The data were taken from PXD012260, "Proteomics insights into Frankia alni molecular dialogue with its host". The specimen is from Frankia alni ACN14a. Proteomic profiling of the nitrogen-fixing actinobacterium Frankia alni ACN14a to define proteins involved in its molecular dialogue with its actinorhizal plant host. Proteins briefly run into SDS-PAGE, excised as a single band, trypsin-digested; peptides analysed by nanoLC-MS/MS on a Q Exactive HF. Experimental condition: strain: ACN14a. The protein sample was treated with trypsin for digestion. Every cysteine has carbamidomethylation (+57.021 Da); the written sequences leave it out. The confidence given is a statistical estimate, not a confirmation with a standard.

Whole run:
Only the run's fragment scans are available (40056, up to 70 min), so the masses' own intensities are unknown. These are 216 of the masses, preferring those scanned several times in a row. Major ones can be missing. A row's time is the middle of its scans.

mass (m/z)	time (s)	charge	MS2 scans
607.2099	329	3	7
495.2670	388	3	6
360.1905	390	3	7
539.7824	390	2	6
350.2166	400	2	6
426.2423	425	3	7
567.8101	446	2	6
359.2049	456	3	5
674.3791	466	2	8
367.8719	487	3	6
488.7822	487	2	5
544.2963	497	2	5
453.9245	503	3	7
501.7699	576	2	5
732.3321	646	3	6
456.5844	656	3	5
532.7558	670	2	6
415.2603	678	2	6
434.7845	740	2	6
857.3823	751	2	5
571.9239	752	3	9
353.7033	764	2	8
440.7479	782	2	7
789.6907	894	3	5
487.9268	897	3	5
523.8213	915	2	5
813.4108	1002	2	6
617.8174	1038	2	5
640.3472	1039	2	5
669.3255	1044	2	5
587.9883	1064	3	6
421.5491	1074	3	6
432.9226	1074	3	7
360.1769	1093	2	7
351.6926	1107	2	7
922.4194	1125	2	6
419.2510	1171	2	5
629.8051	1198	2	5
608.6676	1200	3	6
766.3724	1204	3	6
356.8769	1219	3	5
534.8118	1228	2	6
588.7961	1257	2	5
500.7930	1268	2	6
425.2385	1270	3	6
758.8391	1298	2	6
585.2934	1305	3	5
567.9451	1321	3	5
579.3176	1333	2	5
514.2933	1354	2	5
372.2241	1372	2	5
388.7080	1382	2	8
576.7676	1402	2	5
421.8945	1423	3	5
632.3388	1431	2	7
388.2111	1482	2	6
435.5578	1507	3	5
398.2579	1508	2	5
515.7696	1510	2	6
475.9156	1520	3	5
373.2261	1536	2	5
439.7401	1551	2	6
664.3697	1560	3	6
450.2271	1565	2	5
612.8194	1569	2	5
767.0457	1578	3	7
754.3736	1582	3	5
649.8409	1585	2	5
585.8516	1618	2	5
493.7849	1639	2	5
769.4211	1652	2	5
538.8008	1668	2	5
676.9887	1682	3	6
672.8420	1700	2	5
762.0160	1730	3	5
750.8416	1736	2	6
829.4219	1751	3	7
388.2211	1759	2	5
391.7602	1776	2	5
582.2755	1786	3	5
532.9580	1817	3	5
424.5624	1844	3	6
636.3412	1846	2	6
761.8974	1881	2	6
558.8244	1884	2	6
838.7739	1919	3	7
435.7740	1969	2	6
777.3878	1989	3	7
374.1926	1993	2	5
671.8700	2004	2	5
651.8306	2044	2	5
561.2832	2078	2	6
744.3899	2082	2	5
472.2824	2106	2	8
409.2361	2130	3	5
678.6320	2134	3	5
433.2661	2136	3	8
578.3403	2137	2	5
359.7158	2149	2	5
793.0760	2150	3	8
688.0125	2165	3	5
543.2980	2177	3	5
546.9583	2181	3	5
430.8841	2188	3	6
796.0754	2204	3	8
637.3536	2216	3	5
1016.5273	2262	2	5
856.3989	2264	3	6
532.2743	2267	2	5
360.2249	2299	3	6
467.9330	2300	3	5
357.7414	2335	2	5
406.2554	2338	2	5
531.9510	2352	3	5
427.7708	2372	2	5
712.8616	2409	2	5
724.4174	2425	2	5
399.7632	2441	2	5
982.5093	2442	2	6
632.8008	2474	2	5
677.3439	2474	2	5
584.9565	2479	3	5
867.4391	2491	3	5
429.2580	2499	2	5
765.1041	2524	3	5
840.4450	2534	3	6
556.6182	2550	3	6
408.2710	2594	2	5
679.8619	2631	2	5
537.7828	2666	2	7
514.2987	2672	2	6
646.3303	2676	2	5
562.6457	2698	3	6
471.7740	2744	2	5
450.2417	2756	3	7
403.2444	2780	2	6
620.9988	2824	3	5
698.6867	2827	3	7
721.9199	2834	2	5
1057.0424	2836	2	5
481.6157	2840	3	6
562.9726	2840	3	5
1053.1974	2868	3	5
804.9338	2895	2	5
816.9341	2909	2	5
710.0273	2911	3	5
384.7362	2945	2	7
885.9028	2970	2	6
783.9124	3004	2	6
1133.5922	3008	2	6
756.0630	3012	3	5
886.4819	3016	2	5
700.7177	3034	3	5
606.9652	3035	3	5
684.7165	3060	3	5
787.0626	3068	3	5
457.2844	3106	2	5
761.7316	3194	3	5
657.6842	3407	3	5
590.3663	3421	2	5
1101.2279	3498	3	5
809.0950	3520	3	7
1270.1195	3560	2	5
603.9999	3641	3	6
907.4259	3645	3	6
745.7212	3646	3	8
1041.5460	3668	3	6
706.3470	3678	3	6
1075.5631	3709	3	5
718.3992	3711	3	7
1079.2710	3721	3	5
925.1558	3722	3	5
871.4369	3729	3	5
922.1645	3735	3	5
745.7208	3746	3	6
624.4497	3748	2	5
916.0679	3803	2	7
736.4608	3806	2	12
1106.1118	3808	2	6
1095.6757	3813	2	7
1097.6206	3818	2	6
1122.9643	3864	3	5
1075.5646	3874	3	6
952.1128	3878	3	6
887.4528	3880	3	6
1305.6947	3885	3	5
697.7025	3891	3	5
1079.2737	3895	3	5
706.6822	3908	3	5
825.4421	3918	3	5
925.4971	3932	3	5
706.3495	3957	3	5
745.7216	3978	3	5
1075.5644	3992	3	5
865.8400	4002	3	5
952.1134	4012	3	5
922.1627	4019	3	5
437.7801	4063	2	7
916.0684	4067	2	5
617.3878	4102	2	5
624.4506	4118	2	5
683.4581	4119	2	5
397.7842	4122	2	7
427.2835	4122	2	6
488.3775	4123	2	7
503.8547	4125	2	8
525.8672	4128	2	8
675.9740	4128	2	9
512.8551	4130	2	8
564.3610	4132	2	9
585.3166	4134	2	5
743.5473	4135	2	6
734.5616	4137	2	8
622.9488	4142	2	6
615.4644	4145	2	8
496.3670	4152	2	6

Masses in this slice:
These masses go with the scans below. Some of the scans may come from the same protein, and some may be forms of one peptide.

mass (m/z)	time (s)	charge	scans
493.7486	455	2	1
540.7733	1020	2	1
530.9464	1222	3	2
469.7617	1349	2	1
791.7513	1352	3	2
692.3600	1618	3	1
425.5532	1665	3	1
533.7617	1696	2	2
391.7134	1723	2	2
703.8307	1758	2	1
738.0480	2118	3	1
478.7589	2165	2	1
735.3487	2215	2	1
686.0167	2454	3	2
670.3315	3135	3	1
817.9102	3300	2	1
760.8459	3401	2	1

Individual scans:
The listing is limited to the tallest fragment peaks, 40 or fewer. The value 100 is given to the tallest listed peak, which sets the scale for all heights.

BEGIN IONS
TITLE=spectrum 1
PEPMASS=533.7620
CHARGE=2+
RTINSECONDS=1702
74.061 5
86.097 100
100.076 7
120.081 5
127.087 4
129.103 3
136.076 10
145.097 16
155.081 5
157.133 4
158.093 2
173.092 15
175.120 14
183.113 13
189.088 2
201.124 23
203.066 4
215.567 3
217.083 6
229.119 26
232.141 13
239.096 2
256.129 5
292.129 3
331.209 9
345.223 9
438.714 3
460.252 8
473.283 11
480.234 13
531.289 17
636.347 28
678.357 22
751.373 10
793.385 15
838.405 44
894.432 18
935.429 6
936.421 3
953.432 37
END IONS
Best match: IDSDYQIGR
ID confidence: firm, 99%
From: ATP-dependent protease HslVU (ClpYQ), peptidase subunit (FRAAL4482, Q0RHA7)
Marked peaks:
imm L/I 86.097
imm Y 136.076
y1-NH3 158.093
y1 175.120
a2 201.124
DS internal 203.066
b2 229.119
y2 232.141
YQ internal 292.129
y3 345.223
y4 473.283
y5 636.347
y6 751.373
y7 838.405
y8-H2O 935.429
y8 953.432
Probable second peptide in the scan: ATTDFAEGVR (2+, m/z 533.76): b2 173.092, y3 331.209, y4 460.252, y5 531.289, y6 678.357, y7 793.385, y8 894.432

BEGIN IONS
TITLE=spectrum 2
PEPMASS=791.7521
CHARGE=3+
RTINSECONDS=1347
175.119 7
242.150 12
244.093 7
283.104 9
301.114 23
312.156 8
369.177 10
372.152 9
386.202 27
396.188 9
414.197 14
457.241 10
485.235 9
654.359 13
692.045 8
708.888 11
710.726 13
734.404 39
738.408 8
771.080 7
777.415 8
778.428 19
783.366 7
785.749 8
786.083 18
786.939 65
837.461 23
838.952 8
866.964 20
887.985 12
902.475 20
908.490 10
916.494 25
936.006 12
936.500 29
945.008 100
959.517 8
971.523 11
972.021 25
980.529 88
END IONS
Best match: GDAGLAGGTTPPAGPGSRPVSRPAAR
ID confidence: good, 90%
From: DUF3817 domain-containing protein (FRAAL2100, Q0RNY6)
Marked peaks:
y1 175.119
AGL internal 242.150
b3 244.093
b4-H2O 283.104
b4 301.114
a5 386.202
b5-H2O 396.188
b5 414.197
a6 457.241
b6 485.235
y13²⁺ 654.359
y23³⁺ 710.726
y24³⁺ 734.404
y15²⁺ 738.408
y16-NH3²⁺ 778.428
b10-H2O 783.366
precursor-H2O³⁺ 785.749
precursor-NH3³⁺ 786.083
y16²⁺ 786.939
y17²⁺ 837.461
y18²⁺ 887.985
y19²⁺ 916.494
y20-H2O²⁺ 936.006
y20-NH3²⁺ 936.500
y20²⁺ 945.008
y21-H2O²⁺ 971.523
y21-NH3²⁺ 972.021
y21²⁺ 980.529

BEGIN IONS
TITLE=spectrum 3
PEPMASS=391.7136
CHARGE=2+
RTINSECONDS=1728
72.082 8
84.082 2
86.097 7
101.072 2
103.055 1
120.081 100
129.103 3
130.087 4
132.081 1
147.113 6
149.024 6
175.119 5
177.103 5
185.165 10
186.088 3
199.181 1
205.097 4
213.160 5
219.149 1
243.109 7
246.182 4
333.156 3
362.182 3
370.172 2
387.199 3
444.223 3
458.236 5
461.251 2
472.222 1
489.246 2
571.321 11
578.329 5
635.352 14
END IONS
Best match: FGGQFVK
ID confidence: firm, 98%
From: Large ribosomal subunit protein bL27 (rpmA, Q0RPF7)
Marked peaks:
imm V 72.082
imm K-NH3 84.082
imm Q 101.072
imm F 120.081
y1-H2O 129.103
y1-NH3 130.087
y1 147.113
a2 177.103
GQ internal 186.088
b2 205.097
GGQ internal 243.109
y2 246.182
GQF internal 333.156
y5 578.329
y6 635.352

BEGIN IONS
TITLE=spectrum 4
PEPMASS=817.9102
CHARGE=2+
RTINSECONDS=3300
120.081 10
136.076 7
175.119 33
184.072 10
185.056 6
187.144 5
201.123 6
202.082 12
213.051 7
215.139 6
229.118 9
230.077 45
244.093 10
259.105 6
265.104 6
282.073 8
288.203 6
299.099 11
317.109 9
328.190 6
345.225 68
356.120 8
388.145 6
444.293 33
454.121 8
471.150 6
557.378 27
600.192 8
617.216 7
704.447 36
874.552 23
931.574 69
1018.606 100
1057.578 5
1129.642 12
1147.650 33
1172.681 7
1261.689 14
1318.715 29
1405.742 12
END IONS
Best match: NDSGNESGGLFLVGIR
ID confidence: firm, 99%
From: ATP-dependent protease HslVU (ClpYQ), peptidase subunit (FRAAL4482, Q0RHA7)
Marked peaks:
imm F 120.081
y1 175.119
a2 202.082
b2-NH3 213.051
b2 230.077
NE internal 244.093
SGN internal 259.105
y2 288.203
b3-H2O 299.099
b3 317.109
y3 345.225
b4-H2O 356.120
SGNE internal 388.145
y4 444.293
b5-NH3 471.150
y5 557.378
b6-NH3 600.192
b6 617.216
y6 704.447
y8 874.552
y9 931.574
y10 1018.606
y11-H2O 1129.642
y11 1147.650
y12 1261.689
y13 1318.715
y14 1405.742

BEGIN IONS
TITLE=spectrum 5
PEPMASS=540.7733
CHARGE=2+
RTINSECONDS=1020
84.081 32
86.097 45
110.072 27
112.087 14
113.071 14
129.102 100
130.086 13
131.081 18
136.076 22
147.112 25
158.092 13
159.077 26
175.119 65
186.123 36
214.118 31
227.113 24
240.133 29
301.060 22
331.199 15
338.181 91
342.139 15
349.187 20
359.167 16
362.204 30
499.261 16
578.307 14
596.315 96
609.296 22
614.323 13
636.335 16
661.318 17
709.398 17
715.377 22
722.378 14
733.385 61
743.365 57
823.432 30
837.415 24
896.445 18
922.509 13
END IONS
Best match: SRDIAAEYR
ID confidence: firm, 99%
From: Uncharacterized protein (FRAAL4496, Q0RH93)
Marked peaks:
imm L/I 86.097
imm R-NH3 112.087
imm Y 136.076
y1-NH3 158.092
y1 175.119
b2-NH3 227.113
y2 338.181
b3-NH3 342.139
b3 359.167
b6-H2O 596.315
y5 609.296
b6 614.323
y6 722.378
b7 743.365
y7 837.415
Probable second peptide in the scan: GTVNLPHGTGK (2+, m/z 540.79): y1 147.112, b2 159.077, y4 362.204, y5 499.261, y7 709.398, y9 922.509

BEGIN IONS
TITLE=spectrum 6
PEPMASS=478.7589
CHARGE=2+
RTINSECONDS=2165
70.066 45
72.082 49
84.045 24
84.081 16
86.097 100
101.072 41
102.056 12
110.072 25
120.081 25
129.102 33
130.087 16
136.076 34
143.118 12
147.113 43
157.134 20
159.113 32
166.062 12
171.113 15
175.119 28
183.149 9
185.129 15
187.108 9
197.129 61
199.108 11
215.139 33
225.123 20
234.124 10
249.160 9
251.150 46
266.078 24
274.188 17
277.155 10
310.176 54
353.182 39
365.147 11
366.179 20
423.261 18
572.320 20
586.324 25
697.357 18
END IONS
Best match: ELQYLYK
ID confidence: firm, 99%
From: Uncharacterized protein (FRAAL4496, Q0RH93)
Marked peaks:
imm E-H2O 84.045
imm K-NH3 84.081
imm L/I 86.097
imm Q 101.072
a1 102.056
y1-H2O 129.102
y1-NH3 130.087
imm Y 136.076
y1 147.113
a2 215.139
b2-H2O 225.123
y2 310.176
b3-H2O 353.182
y3 423.261
y4 586.324
y5-NH3 697.357

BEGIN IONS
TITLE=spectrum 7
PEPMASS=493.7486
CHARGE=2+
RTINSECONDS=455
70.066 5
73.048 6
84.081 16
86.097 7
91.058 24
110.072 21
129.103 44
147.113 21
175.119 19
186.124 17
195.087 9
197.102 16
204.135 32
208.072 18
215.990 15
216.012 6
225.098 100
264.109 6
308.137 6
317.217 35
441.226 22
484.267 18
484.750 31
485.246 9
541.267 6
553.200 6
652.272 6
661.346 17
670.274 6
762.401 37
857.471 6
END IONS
Best match: SHTGATDIGK
ID confidence: firm, 99%
From: Uncharacterized protein (FRAAL4978, Q0RFX0)
Marked peaks:
imm K-NH3 84.081
imm L/I 86.097
imm H 110.072
y1-H2O 129.103
y1 147.113
y2-H2O 186.124
a2 197.102
y2 204.135
b2 225.098
b3-H2O 308.137
y3 317.217
y9-H2O²⁺ 441.226
precursor-H2O²⁺ 484.750
b7-H2O 652.272
y7 661.346
b7 670.274
y8 762.401

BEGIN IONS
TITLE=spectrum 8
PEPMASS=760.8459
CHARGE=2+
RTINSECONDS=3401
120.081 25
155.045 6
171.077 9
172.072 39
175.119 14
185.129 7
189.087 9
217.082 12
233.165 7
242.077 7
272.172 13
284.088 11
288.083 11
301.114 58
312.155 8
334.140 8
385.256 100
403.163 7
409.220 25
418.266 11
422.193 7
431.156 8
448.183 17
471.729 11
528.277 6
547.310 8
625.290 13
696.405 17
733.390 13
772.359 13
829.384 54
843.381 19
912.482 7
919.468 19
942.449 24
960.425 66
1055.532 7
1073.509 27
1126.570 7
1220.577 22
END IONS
Best match: NGEFIMGFTDSFR
ID confidence: firm, 99%
From: ATP-dependent protease HslVU (ClpYQ), peptidase subunit (FRAAL4482, Q0RHA7)
Marked peaks:
imm F 120.081
b2-NH3 155.045
b2 172.072
y1 175.119
b3-NH3 284.088
b3 301.114
GEF internal 334.140
y3 409.220
b4-NH3 431.156
b4 448.183
y5 625.290
y6 772.359
y7 829.384
y8 960.425
y9 1073.509
y10 1220.577
Probable second peptide in the scan: TDDGDVWWEGLTK (2+, m/z 761.35): b2 217.082, y4 418.266, y5 547.310, y6 733.390, y7 919.468

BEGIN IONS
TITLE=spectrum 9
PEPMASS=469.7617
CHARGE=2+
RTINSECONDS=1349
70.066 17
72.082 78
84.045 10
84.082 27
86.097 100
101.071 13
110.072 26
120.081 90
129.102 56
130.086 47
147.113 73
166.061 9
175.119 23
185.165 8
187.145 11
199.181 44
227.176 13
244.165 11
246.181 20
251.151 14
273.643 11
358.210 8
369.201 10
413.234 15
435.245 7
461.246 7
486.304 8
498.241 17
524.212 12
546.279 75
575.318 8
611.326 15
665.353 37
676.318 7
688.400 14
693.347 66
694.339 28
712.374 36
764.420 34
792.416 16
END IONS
Best match: RFGGQFVK
ID confidence: good, 90%
From: Large ribosomal subunit protein bL27 (rpmA, Q0RPF7)
Marked peaks:
imm V 72.082
imm Q-NH3 84.045
imm K-NH3 84.082
imm Q 101.071
imm F 120.081
y1-H2O 129.102
y1-NH3 130.086
y1 147.113
y2 246.181
b5²⁺ 273.643
precursor-NH3²⁺ 461.246
b5 546.279
a6 665.353
b6-NH3 676.318
b6 693.347
a7 764.420
b7 792.416

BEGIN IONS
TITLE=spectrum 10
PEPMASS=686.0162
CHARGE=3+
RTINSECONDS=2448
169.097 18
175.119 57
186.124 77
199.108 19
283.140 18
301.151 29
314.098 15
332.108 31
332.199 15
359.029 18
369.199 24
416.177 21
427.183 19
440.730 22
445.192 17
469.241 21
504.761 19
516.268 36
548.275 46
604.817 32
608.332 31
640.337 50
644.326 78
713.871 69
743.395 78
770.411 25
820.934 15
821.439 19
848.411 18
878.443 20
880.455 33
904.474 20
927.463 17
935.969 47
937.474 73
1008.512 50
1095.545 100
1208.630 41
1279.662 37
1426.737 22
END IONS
Best match: GKDDTLFALSAGHVQFGHR
ID confidence: firm, 99%
From: Large ribosomal subunit protein bL27 (rpmA, Q0RPF7)
Marked peaks:
b2-NH3 169.097
y1 175.119
b2 186.124
b3-H2O 283.140
b3 301.151
DDT-H2O internal 314.098
DDT internal 332.108
LFA internal 332.199
y3 369.199
b4 416.177
y7²⁺ 440.730
DDTL internal 445.192
y8²⁺ 469.241
y9²⁺ 504.761
y4 516.268
y10²⁺ 548.275
y11²⁺ 604.817
y12²⁺ 640.337
y5 644.326
y13²⁺ 713.871
y6 743.395
y14²⁺ 770.411
y15²⁺ 820.934
y15²⁺ isotope 821.439
b8 848.411
y16²⁺ 878.443
y7 880.455
y17²⁺ 935.969
y8 937.474
y9 1008.512
y10 1095.545
y11 1208.630
y12 1279.662
y13 1426.737

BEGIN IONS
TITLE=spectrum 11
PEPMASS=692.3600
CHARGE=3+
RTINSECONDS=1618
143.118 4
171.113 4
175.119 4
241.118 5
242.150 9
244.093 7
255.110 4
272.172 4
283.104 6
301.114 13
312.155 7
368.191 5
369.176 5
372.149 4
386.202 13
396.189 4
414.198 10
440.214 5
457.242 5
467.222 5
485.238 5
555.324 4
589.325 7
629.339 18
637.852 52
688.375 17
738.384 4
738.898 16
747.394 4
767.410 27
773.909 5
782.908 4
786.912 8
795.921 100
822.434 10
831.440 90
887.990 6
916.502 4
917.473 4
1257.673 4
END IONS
Compared with scan 2, this peptide measures about 298.18 Da lighter. The peaks in common include scan 2's b3, b4, b5 and b6. Shifted by that mass, divided by the ion's charge: that scan's y15²⁺ to 589.325 (y12²⁺ here), y16²⁺ to 637.852 (y13²⁺ here), y17²⁺ to 688.375 (y14²⁺ here), y18²⁺ to 738.898 (y15²⁺ here), y19²⁺ to 767.410 (y16²⁺ here).
Best match: GDAGLAGGTTPPAGPGSRPVSRP
ID confidence: firm, 99%
From: DUF3817 domain-containing protein (FRAAL2100, Q0RNY6)
Marked peaks:
GL-CO internal 143.118
GL internal 171.113
AGL internal 242.150
b3 244.093
y2 272.172
b4-H2O 283.104
b4 301.114
a5 386.202
b5-H2O 396.189
b5 414.198
a6 457.242
b6-H2O 467.222
b6 485.238
y5 555.324
y12²⁺ 589.325
y13-NH3²⁺ 629.339
y13²⁺ 637.852
y14²⁺ 688.375
y15²⁺ 738.898
y16²⁺ 767.410
y17-H2O²⁺ 786.912
y17²⁺ 795.921
y18-H2O²⁺ 822.434
y18²⁺ 831.440
y13-NH3 1257.673

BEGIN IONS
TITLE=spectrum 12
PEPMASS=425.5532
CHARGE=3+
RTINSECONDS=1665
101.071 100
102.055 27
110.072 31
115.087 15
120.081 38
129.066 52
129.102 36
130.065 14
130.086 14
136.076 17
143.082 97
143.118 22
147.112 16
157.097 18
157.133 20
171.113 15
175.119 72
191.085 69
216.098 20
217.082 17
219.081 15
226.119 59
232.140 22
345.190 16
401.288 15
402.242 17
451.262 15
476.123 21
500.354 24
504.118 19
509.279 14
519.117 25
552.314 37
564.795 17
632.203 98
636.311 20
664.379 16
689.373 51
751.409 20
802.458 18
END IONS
Best match: GAESQIHTYLR
ID confidence: firm, 99%
From: Uncharacterized protein (FRAAL4496, Q0RH93)
Marked peaks:
a2 101.071
imm E 102.055
imm H 110.072
b2 129.066
imm Y 136.076
y1 175.119
y5²⁺ 345.190
y3 451.262
y8²⁺ 509.279
y4 552.314
y9-H2O²⁺ 564.795
y5 689.373
y6 802.458

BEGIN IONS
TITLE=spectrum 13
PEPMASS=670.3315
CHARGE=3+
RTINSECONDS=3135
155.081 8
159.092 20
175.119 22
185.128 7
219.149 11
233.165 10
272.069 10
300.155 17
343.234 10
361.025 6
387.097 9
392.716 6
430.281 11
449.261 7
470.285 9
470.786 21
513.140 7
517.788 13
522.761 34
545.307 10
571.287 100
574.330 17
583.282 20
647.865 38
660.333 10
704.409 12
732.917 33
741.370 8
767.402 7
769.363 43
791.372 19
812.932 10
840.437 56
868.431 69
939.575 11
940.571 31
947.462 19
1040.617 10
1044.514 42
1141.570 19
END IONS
Best match: RPEAEWVPPGVMDDLAAR
ID confidence: good, 90%
From: HIT domain-containing protein (FRAAL1400, Q0RQW4)
Marked peaks:
PG internal 155.081
imm W 159.092
y1 175.119
LA internal 185.128
DLA internal 300.155
y4 430.281
y10²⁺ 522.761
y5 545.307
y11²⁺ 571.287
b5 583.282
y6 660.333
a6 741.370
b6 769.363
y7 791.372
a7 840.437
b7 868.431
y9 947.462
y10 1044.514
y11 1141.570

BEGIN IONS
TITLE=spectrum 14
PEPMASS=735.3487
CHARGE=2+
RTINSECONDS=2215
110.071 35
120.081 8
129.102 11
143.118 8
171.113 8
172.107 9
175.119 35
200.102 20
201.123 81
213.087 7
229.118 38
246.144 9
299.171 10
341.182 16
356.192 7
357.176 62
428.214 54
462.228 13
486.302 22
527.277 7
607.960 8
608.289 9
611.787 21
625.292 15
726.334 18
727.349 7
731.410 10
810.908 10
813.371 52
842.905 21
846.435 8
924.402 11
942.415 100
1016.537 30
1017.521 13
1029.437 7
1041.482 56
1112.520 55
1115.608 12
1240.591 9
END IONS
Best match: DIQAVESTYSAER picked at isotope +1
ID confidence: firm, 99%
From: Uncharacterized protein (FRAAL4496, Q0RH93)
Marked peaks:
AV-CO internal 143.118
AV internal 171.113
QA-CO internal 172.107
y1 175.119
QA internal 200.102
a2 201.123
b2 229.118
QAV internal 299.171
b3 357.176
b4 428.214
y4 462.228
b5 527.277
y11-H2O²⁺ 611.787
y5 625.292
y6 726.334
y7 813.371
y8-H2O 924.402
y8 942.415
y9 1041.482
y10 1112.520

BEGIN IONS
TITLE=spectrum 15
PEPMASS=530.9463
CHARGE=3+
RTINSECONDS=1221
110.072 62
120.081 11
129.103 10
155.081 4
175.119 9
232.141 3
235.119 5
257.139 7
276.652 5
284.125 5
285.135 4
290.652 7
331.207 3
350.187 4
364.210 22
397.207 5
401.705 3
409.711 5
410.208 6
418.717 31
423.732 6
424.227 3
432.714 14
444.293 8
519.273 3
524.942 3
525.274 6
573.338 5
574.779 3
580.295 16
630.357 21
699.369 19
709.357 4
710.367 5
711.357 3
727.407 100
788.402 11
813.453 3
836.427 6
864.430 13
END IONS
Best match: QRGTHFHPGELVGR
ID confidence: firm, 99%
From: Large ribosomal subunit protein bL27 (rpmA, Q0RPF7)
Marked peaks:
imm H 110.072
imm F 120.081
PG internal 155.081
y1 175.119
y2 232.141
HP internal 235.119
HF-CO internal 257.139
PGE internal 284.125
HF internal 285.135
b5²⁺ 290.652
y3 331.207
y7²⁺ 364.210
PGEL internal 397.207
y8-H2O²⁺ 423.732
y8-NH3²⁺ 424.227
b7²⁺ 432.714
y4 444.293
precursor-H2O³⁺ 524.942
precursor-NH3³⁺ 525.274
y5 573.338
b5 580.295
y6 630.357
b6-H2O 709.357
y7 727.407
a7 836.427
b7 864.430

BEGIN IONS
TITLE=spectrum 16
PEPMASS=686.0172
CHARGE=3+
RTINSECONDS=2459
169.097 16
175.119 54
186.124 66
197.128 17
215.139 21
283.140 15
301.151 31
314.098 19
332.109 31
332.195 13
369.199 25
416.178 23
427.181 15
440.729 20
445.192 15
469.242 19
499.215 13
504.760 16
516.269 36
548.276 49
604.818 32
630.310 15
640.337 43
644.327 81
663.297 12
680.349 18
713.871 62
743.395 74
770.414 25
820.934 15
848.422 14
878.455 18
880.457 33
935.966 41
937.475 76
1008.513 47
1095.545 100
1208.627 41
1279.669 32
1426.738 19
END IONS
The same precursor as scan 10 and at about the same time. The peaks in common include scan 10's y12, y12²⁺, y13, y13²⁺, y14²⁺, y15²⁺, y16²⁺ and y17²⁺.
Best match: GKDDTLFALSAGHVQFGHR
ID confidence: firm, 99%
From: Large ribosomal subunit protein bL27 (rpmA, Q0RPF7)
Marked peaks:
b2-NH3 169.097
y1 175.119
b2 186.124
TL-H2O internal 197.128
TL internal 215.139
b3-H2O 283.140
b3 301.151
DDT-H2O internal 314.098
DDT internal 332.109
LFA internal 332.195
y3 369.199
b4 416.178
y7²⁺ 440.729
DDTL internal 445.192
y8²⁺ 469.242
b5-H2O 499.215
y9²⁺ 504.760
y4 516.269
y10²⁺ 548.276
y11²⁺ 604.818
b6 630.310
y12²⁺ 640.337
y5 644.327
y13²⁺ 713.871
y6 743.395
y14²⁺ 770.414
y15²⁺ 820.934
b8 848.422
y16²⁺ 878.455
y7 880.457
y17²⁺ 935.966
y8 937.475
y9 1008.513
y10 1095.545
y11 1208.627
y12 1279.669
y13 1426.738

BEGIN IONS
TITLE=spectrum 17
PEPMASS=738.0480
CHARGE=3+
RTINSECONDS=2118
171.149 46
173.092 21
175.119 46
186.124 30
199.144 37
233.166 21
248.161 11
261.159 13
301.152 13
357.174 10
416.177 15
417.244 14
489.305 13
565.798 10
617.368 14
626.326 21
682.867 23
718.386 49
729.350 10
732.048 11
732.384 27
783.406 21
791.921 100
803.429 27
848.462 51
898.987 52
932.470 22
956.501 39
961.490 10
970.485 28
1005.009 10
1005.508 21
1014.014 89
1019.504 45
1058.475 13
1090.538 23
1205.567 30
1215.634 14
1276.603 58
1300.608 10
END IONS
Relative to scan 16, the neutral mass is about 156.09 Da heavier. Shared peaks include scan 16's b2, b3, b4 and y1. Shifted by that mass, divided by the ion's charge: scan 16's y10²⁺ to 626.326 (y11²⁺ here), y11²⁺ to 682.867 (y12²⁺ here), y12²⁺ to 718.386 (y13²⁺ here), y13²⁺ to 791.921 (y14²⁺ here), y14²⁺ to 848.462 (y15²⁺ here).
Best match: GKDDTLFALSAGHVQFGHRR
ID confidence: good, 90%
From: Large ribosomal subunit protein bL27 (rpmA, Q0RPF7)
Marked peaks:
y1 175.119
b2 186.124
LF-CO internal 233.166
LF internal 261.159
b3 301.152
b4 416.177
y11²⁺ 626.326
y12²⁺ 682.867
y13²⁺ 718.386
precursor-H2O³⁺ 732.048
y6-NH3 783.406
y14²⁺ 791.921
y15²⁺ 848.462
y16²⁺ 898.987
y17²⁺ 956.501
b9 961.490
y18-H2O²⁺ 1005.009
y18-NH3²⁺ 1005.508
y18²⁺ 1014.014
Probable second peptide in the scan: VVADASEADTELVR (2+, m/z 737.87): b2 199.144, y6 732.384, y7 803.429, y8 932.470, y9 1019.504, y10 1090.538, y11 1205.567, y12 1276.603

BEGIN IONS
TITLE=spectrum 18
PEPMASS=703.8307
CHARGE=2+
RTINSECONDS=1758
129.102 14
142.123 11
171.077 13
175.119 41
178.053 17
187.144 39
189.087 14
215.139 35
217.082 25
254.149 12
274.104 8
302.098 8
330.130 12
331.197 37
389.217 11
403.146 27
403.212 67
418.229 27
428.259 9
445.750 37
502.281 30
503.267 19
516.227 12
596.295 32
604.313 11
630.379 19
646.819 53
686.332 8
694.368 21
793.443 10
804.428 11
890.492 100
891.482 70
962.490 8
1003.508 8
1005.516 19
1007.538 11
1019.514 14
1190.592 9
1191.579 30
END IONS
Best match: TDGNGASVTWSPSK
ID confidence: firm, 99%
From: Uncharacterized protein (FRAAL4978, Q0RFX0)
Marked peaks:
y1-H2O 129.102
a2 189.087
b2 217.082
b3 274.104
y3 331.197
y4 418.229
y5 604.313
y7 804.428
y9 962.490
y10 1019.514
y12 1190.592
Probable second peptide in the scan: ITGEDPYKVPMR (2+, m/z 703.36): y1 175.119, b2 215.139, y3 403.212, y4 502.281, b5 516.227, y5 630.379, y6 793.443, y7 890.492, b9 1003.508, y8 1005.516, y10 1191.579

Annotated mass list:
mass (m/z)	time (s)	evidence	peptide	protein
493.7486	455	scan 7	SHTGATDIGK	Uncharacterized protein (Q0RFX0)
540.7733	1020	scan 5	SRDIAAEYR	Uncharacterized protein (Q0RH93)
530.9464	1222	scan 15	QRGTHFHPGELVGR	rpmA
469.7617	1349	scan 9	RFGGQFVK	rpmA
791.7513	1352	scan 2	GDAGLAGGTTPPAGPGSRPVSRPAAR	DUF3817 domain-containing protein (Q0RNY6)
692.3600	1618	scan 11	GDAGLAGGTTPPAGPGSRPVSRP	DUF3817 domain-containing protein (Q0RNY6)
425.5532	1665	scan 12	GAESQIHTYLR	Uncharacterized protein (Q0RH93)
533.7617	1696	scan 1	IDSDYQIGR	ATP-dependent protease HslVU (ClpYQ), peptidase subunit (Q0RHA7)
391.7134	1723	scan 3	FGGQFVK	rpmA
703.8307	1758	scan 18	TDGNGASVTWSPSK	Uncharacterized protein (Q0RFX0)
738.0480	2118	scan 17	GKDDTLFALSAGHVQFGHRR	rpmA
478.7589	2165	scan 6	ELQYLYK	Uncharacterized protein (Q0RH93)
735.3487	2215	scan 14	DIQAVESTYSAER picked at isotope +1	Uncharacterized protein (Q0RH93)
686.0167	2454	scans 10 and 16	GKDDTLFALSAGHVQFGHR	rpmA
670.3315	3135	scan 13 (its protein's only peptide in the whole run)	RPEAEWVPPGVMDDLAAR	HIT domain-containing protein (Q0RQW4) (rests on one peptide)
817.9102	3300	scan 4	NDSGNESGGLFLVGIR	ATP-dependent protease HslVU (ClpYQ), peptidase subunit (Q0RHA7)
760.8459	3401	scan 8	NGEFIMGFTDSFR	ATP-dependent protease HslVU (ClpYQ), peptidase subunit (Q0RHA7)

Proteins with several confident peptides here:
- Scans 1, 4 and 8: 3 peptides of ATP-dependent protease HslVU (ClpYQ), peptidase subunit (FRAAL4482, Q0RHA7). These scans cover residues 25-37, 80-95 and 101-109 of its 176 residues.
- Scans 2 and 11: 2 peptides of DUF3817 domain-containing protein (FRAAL2100, Q0RNY6). These scans cover residues 101-126 of its 128 residues.
- Scans 3, 9, 10, 15, 16 and 17: 5 peptides of Large ribosomal subunit protein bL27 (rpmA, Q0RPF7). These scans cover residues 25-32 and 40-73 of its 89 residues.
- Scans 5, 6, 12 and 14: 4 peptides of Uncharacterized protein (FRAAL4496, Q0RH93). These scans cover residues 143-153, 190-196 and 367-388 of its 510 residues.
- Scans 7 and 18: 2 peptides of Uncharacterized protein (FRAAL4978, Q0RFX0). These scans cover residues 16-25 and 229-242 of its 401 residues.